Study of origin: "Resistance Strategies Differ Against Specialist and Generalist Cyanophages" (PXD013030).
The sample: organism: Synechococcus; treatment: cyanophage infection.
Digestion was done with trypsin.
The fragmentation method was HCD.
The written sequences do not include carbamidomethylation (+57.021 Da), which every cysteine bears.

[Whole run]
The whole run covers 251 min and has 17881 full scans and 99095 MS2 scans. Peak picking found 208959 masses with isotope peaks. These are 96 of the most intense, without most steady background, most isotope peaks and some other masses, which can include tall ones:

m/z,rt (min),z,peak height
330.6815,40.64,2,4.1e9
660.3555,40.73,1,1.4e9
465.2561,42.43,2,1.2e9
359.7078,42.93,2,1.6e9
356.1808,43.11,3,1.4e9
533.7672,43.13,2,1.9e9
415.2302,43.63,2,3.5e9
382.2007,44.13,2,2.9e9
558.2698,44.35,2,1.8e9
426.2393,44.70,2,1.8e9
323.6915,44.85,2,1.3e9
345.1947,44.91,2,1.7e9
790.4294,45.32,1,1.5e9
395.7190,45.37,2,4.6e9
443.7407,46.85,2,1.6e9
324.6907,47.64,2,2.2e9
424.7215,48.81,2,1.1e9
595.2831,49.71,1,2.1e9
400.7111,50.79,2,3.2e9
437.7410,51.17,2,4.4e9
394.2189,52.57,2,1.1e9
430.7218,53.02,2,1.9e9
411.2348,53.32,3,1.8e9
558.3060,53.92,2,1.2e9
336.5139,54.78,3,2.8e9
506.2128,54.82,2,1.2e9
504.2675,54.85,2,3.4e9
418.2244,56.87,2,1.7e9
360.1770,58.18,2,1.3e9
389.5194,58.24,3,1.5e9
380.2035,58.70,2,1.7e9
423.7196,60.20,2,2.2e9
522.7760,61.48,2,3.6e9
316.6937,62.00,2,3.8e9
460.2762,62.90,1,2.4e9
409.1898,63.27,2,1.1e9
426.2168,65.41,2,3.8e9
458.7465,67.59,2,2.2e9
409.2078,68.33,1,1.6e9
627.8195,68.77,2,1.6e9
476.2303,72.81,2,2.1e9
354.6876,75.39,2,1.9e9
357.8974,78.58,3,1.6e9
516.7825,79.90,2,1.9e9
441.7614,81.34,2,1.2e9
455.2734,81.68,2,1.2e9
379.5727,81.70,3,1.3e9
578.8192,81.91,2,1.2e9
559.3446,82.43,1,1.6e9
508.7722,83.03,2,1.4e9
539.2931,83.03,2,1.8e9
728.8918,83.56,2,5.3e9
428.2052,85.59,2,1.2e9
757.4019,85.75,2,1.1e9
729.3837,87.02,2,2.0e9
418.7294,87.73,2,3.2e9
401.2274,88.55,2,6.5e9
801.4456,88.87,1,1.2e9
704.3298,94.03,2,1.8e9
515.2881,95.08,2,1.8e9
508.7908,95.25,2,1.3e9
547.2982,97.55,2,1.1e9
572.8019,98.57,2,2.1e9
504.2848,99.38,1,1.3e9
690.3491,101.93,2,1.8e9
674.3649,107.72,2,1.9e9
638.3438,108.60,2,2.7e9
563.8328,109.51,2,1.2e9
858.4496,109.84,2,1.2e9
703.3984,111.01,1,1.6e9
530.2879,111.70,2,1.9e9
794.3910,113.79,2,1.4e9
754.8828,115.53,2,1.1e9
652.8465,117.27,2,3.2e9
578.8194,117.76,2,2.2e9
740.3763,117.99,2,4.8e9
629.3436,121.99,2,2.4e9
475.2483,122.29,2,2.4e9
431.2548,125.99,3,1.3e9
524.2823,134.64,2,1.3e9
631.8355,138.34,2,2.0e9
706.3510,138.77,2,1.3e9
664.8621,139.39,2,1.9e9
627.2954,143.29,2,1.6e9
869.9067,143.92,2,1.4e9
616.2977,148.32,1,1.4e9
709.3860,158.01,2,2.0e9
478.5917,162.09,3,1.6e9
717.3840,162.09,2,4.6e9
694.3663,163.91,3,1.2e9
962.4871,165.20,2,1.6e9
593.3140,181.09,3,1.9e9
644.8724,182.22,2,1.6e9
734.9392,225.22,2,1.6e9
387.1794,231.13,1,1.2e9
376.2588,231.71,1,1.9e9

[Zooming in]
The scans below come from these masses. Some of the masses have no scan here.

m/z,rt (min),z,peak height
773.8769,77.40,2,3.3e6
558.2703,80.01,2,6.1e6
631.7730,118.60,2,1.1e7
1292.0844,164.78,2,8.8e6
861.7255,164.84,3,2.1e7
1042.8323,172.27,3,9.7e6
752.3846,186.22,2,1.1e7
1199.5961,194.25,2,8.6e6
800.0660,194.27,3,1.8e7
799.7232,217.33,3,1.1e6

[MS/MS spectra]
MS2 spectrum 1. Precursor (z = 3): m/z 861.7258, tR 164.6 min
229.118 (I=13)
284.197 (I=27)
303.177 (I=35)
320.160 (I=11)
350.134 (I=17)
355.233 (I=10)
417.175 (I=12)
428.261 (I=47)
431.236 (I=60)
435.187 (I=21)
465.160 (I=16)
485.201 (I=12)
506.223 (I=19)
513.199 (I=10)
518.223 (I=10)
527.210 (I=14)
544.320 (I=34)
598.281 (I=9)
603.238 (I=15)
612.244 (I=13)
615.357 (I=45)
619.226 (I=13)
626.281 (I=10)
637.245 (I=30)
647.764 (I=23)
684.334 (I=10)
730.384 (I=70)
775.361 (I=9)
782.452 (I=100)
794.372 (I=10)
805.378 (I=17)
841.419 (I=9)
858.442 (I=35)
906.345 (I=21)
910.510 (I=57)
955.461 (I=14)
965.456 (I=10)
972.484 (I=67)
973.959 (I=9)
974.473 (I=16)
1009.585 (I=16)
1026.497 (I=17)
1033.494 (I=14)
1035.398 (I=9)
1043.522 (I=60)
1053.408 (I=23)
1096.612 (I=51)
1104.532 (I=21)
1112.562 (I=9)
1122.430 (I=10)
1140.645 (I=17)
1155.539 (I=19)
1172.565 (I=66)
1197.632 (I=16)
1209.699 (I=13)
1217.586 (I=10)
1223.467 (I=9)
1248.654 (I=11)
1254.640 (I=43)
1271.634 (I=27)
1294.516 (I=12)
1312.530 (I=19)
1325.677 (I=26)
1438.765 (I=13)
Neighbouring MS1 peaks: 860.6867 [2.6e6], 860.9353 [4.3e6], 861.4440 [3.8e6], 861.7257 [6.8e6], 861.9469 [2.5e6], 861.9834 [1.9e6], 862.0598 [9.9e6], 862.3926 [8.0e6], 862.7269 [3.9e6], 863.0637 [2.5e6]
Assignment: TAFDSDPDGFSTAVEANQDALQQR, high
Annotated peaks: 303.177 = y2, 431.236 = y3, 544.320 = y4, 615.357 = y5, 730.384 = y6, 858.442 = y7, 972.484 = y8, 1043.522 = y9, 1172.565 = y10, 1271.634 = y11, 973.959 = y18(2+), 320.160 = b3, 435.187 = b4, 637.245 = b6, 906.345 = b9, 1053.408 = b10, 1312.530 = b13, 841.419 = y7-NH3, 955.461 = y8-NH3, 1026.497 = y9-NH3, 1155.539 = y10-NH3, 965.456 = y18-NH3(2+), 417.175 = b4-H2O, 1035.398 = b10-H2O, 1122.430 = b11-H2O, 1294.516 = b13-H2O, 229.118 = internal-VE, 350.134 = internal-FDS, 465.160 = internal-FDSD

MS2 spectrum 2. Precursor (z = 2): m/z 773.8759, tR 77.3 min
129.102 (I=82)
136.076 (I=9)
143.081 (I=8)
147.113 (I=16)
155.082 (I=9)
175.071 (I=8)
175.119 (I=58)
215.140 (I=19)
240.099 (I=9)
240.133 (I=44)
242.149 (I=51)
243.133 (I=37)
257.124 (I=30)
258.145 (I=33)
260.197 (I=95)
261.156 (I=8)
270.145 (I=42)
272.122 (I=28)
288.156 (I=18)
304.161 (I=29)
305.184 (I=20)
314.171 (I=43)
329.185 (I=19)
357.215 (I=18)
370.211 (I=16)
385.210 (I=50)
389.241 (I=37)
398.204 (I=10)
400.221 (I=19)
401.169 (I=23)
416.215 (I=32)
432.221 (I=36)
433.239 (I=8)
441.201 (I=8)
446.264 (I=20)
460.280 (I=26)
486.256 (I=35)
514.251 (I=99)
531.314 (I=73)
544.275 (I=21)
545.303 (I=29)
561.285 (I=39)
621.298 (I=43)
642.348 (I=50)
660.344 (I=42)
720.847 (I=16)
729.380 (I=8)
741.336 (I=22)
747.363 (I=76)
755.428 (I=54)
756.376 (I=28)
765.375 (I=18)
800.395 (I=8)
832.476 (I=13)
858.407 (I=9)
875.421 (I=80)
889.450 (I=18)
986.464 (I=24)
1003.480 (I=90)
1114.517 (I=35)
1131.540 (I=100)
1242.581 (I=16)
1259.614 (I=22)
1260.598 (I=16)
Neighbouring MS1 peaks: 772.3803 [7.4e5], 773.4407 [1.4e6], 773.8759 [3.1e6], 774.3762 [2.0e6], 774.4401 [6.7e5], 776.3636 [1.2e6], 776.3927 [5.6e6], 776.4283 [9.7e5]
Assignment: SSLQQQQSDLQER, high
Annotated peaks: 175.119 = y1, 304.161 = y2, 432.221 = y3, 545.303 = y4, 747.363 = y6, 875.421 = y7, 1003.480 = y8, 1131.540 = y9, 1259.614 = y10, 175.071 = b2, 288.156 = b3, 416.215 = b4, 544.275 = b5, 800.395 = b7, 858.407 = y7-NH3, 986.464 = y8-NH3, 1114.517 = y9-NH3, 1242.581 = y10-NH3, 621.298 = y10-H2O(2+), 270.145 = b3-H2O, 398.204 = b4-H2O, 765.375 = parent-NH3(2+), 242.149 = internal-LQ, 257.124 = internal-QQ, 329.185 = internal-SLQ, 370.211 = internal-LQQ

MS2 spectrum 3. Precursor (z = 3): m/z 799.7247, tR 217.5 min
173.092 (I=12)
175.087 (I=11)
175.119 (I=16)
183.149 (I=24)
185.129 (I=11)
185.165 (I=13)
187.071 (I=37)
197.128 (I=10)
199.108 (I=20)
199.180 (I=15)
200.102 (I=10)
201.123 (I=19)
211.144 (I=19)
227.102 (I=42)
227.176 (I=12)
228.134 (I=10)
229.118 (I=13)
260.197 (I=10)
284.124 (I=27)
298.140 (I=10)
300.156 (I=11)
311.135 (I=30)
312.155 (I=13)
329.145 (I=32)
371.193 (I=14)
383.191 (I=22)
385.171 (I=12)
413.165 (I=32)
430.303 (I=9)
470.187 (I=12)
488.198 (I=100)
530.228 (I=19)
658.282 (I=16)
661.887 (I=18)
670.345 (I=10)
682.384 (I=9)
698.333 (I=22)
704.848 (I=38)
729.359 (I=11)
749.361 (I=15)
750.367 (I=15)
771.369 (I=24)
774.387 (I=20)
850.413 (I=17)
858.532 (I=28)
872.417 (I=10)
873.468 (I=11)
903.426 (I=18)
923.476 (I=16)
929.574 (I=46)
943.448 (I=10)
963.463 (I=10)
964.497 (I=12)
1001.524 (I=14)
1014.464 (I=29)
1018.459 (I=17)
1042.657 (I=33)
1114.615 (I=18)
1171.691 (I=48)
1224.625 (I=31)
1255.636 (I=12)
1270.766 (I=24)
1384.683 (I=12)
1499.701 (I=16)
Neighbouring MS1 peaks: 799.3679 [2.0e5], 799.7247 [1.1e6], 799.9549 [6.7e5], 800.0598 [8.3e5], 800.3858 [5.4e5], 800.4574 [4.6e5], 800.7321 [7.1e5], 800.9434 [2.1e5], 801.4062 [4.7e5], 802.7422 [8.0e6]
Assignment: (-17.03)-QSLAM(+15.99)QLNEKLEDVTPLPEGEG, high
Annotated peaks: 488.198 = y5, 698.333 = y7, 312.155 = b3, 383.191 = b4, 530.228 = b5, 658.282 = b6, 771.369 = b7, 1014.464 = b9, 1255.636 = b11, 1384.683 = b12, 1499.701 = b13, 850.413 = b15(2+), 187.071 = y2-H2O, 470.187 = y5-H2O, 284.124 = internal-PEG, 413.165 = internal-PEGE

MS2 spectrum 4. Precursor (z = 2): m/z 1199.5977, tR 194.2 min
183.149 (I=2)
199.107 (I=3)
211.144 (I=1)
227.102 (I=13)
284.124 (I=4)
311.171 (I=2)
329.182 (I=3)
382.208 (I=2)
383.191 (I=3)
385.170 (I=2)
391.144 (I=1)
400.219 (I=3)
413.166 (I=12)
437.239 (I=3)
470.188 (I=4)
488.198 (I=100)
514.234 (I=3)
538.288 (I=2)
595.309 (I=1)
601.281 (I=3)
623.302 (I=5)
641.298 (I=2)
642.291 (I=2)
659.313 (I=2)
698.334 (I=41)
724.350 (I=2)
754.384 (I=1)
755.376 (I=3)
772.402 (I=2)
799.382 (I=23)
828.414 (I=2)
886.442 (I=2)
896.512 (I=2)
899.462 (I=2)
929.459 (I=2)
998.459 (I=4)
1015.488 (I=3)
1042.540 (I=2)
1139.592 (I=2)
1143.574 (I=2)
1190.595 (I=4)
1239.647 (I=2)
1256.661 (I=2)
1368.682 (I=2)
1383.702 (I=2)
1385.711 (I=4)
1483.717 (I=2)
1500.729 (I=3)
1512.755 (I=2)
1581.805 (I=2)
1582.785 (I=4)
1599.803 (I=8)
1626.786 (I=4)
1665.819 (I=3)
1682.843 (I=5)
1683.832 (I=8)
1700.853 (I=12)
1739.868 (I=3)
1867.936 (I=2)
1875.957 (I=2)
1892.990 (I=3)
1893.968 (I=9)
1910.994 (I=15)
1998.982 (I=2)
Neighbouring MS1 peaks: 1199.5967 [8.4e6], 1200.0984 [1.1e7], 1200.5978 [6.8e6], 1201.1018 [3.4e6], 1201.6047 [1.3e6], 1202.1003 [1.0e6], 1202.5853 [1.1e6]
Compared with scan 3, this peptide measures about 1.03 Da heavier. Shared peaks include scan 3's y5 and y7. Shifted by that mass: scan 3's b6 to 659.313, b7 to 772.402, b9 to 1015.488, b11 to 1256.661, b12 to 1385.711.
Assignment: QSLAMQLNEKLEDVTPLPEGEG, high
Annotated peaks: 391.144 = y4, 488.198 = y5, 601.281 = y6, 698.334 = y7, 799.382 = y8, 1383.702 = y13, 1512.755 = y14, 1626.786 = y15, 1739.868 = y16, 1867.936 = y17, 1998.982 = y18, 329.182 = b3, 400.219 = b4, 659.313 = b6, 772.402 = b7, 886.442 = b8, 1015.488 = b9, 1143.574 = b10, 1256.661 = b11, 1385.711 = b12, 1500.729 = b13, 1599.803 = b14, 1700.853 = b15, 899.462 = b16(2+), 1910.994 = b17, 470.188 = y5-H2O, 311.171 = b3-H2O, 382.208 = b4-H2O, 383.191 = b4-NH3, 514.234 = b5-NH3, 642.291 = b6-NH3, 754.384 = b7-H2O, 755.376 = b7-NH3, 998.459 = b9-NH3, 1239.647 = b11-NH3, 1368.682 = b12-NH3, 1483.717 = b13-NH3, 1581.805 = b14-H2O, 1582.785 = b14-NH3, 1682.843 = b15-H2O, 1683.832 = b15-NH3, 1892.990 = b17-H2O, 1893.968 = b17-NH3, 1190.595 = parent-H2O(2+), 183.149 = internal-PL-CO, 199.107 = internal-TP, 211.144 = internal-PL, 227.102 = internal-PE, 284.124 = internal-PEG, 413.166 = internal-PEGE, 437.239 = internal-PLPE, 623.302 = internal-PLPEGE

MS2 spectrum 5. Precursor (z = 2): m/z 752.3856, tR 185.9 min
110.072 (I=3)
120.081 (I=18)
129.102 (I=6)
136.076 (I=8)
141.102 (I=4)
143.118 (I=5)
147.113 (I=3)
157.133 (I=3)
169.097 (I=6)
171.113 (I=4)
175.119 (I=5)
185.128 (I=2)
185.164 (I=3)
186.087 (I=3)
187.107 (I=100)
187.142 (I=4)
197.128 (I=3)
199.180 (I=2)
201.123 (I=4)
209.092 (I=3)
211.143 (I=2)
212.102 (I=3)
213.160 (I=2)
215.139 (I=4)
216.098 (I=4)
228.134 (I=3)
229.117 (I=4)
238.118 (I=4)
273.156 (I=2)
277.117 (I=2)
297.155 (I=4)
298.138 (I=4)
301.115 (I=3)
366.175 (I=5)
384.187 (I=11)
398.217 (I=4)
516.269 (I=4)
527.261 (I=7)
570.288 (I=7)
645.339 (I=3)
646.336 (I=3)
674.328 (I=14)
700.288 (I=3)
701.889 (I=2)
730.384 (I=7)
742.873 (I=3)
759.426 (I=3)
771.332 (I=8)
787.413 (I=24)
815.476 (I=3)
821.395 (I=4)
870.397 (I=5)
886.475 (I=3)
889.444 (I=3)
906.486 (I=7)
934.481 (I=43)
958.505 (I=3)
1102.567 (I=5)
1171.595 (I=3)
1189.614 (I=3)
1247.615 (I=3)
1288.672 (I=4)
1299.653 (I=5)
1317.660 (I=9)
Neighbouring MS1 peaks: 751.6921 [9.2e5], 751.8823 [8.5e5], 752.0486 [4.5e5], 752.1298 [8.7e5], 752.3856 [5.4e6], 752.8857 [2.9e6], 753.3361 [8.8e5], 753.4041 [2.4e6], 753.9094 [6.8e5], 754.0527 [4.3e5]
Assignment: FLHEFLFPASQPA, high
Annotated peaks: 187.107 = y2, 570.288 = y6, 398.217 = b3, 527.261 = b4, 674.328 = b5, 787.413 = b6, 934.481 = b7, 516.269 = b8(2+), 1102.567 = b9, 1317.660 = b11, 169.097 = y2-H2O, 297.155 = y3-H2O, 298.138 = y3-NH3, 384.187 = y4-H2O, 1171.595 = b10-H2O, 1299.653 = b11-H2O, 646.336 = a5, 906.486 = a7, 216.098 = internal-SQ, 277.117 = internal-EF, 110.072 = imm(H), 120.081 = imm(F)

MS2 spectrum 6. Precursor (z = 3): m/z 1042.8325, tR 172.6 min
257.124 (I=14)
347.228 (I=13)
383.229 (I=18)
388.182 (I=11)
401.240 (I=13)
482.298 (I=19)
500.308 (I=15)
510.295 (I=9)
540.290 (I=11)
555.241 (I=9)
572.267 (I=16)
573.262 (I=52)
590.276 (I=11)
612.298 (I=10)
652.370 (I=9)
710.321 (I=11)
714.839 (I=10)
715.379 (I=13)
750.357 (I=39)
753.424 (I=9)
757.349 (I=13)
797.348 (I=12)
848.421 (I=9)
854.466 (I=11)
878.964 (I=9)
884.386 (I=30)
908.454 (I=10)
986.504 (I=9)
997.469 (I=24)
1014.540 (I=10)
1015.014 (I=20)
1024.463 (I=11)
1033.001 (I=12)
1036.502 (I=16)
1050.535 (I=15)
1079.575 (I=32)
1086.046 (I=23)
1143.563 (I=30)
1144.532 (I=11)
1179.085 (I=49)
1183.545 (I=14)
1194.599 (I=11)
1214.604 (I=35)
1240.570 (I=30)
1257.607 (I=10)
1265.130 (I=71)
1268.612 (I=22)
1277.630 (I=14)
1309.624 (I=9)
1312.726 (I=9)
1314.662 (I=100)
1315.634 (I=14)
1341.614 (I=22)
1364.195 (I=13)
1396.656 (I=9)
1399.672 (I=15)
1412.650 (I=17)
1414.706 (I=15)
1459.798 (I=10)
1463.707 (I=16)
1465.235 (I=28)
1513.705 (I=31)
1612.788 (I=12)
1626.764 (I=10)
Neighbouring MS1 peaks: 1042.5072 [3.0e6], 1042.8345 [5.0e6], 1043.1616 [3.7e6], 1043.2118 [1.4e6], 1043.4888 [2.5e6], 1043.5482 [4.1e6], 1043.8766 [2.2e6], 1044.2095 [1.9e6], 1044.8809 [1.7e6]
Assignment: no reliable match

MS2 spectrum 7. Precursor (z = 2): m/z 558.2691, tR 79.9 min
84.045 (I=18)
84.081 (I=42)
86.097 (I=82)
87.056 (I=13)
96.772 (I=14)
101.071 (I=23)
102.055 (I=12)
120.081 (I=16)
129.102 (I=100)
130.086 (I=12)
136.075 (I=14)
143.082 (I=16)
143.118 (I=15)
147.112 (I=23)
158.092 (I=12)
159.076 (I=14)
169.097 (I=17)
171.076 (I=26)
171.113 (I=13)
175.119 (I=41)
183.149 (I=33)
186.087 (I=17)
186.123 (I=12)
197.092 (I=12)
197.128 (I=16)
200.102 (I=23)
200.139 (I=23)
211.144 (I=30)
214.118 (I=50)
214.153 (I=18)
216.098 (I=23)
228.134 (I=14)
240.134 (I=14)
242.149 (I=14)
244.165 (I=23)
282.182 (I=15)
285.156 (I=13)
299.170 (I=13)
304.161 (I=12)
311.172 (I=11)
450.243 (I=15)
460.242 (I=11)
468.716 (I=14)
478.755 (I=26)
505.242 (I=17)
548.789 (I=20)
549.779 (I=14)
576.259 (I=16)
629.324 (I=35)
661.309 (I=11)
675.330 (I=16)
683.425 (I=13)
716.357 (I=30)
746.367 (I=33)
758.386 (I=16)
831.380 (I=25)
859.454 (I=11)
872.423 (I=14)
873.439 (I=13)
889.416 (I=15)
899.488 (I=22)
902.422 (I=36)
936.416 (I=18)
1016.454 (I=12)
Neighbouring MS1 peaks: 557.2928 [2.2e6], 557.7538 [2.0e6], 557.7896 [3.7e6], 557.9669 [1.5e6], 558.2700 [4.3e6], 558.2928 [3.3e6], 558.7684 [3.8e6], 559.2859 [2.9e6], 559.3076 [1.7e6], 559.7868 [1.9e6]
Assignment: VNADSPLEDR, high
Annotated peaks: 175.119 = y1, 629.324 = y5, 716.357 = y6, 831.380 = y7, 902.422 = y8, 1016.454 = y9, 214.118 = b2, 285.156 = b3, 158.092 = y1-NH3, 197.092 = b2-NH3, 186.123 = a2, 84.045 = imm(E-H2O), 86.097 = imm(L/I), 87.056 = imm(N), 102.055 = imm(E)

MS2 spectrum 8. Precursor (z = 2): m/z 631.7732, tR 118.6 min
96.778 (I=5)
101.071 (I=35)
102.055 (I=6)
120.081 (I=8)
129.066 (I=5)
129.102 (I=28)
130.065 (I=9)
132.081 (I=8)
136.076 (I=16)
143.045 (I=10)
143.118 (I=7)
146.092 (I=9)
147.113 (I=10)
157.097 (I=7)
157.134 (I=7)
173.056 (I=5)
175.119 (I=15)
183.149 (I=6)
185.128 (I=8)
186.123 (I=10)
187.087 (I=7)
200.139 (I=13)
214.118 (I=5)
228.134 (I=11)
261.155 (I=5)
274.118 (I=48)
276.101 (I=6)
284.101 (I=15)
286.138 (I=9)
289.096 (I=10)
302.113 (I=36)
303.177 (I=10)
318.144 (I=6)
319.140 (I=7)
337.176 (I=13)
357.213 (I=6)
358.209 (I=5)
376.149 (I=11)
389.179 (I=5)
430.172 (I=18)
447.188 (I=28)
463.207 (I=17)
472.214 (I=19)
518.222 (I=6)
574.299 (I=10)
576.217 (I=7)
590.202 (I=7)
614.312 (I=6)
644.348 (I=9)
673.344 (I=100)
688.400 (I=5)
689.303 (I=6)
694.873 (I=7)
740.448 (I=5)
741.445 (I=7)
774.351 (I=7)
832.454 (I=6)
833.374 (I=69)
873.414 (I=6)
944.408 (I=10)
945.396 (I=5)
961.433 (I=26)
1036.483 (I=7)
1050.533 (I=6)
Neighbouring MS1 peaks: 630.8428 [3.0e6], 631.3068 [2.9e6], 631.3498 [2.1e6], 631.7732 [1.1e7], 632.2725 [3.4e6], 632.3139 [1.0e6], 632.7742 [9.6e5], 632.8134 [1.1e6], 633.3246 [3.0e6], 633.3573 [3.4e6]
Assignment: DWQCPICGAR, high
Annotated peaks: 175.119 = y1, 303.177 = y3, 463.207 = y4, 673.344 = y6, 337.176 = y6(2+), 833.374 = y7, 961.433 = y8, 302.113 = b2, 430.172 = b3, 590.202 = b4, 944.408 = y8-NH3, 284.101 = b2-H2O, 274.118 = a2, 129.066 = internal-GA, 289.096 = internal-QC, 101.071 = imm(Q)

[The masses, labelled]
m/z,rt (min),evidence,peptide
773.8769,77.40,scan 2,SSLQQQQSDLQER
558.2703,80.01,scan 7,VNADSPLEDR
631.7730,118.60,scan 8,DWQCPICGAR
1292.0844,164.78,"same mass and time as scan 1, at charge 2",TAFDSDPDGFSTAVEANQDALQQR
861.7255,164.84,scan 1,TAFDSDPDGFSTAVEANQDALQQR
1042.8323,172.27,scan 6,unknown
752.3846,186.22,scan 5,FLHEFLFPASQPA
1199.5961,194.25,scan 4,QSLAMQLNEKLEDVTPLPEGEG
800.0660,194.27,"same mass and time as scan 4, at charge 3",QSLAMQLNEKLEDVTPLPEGEG
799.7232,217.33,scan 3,(-17.03)-QSLAM(+15.99)QLNEKLEDVTPLPEGEG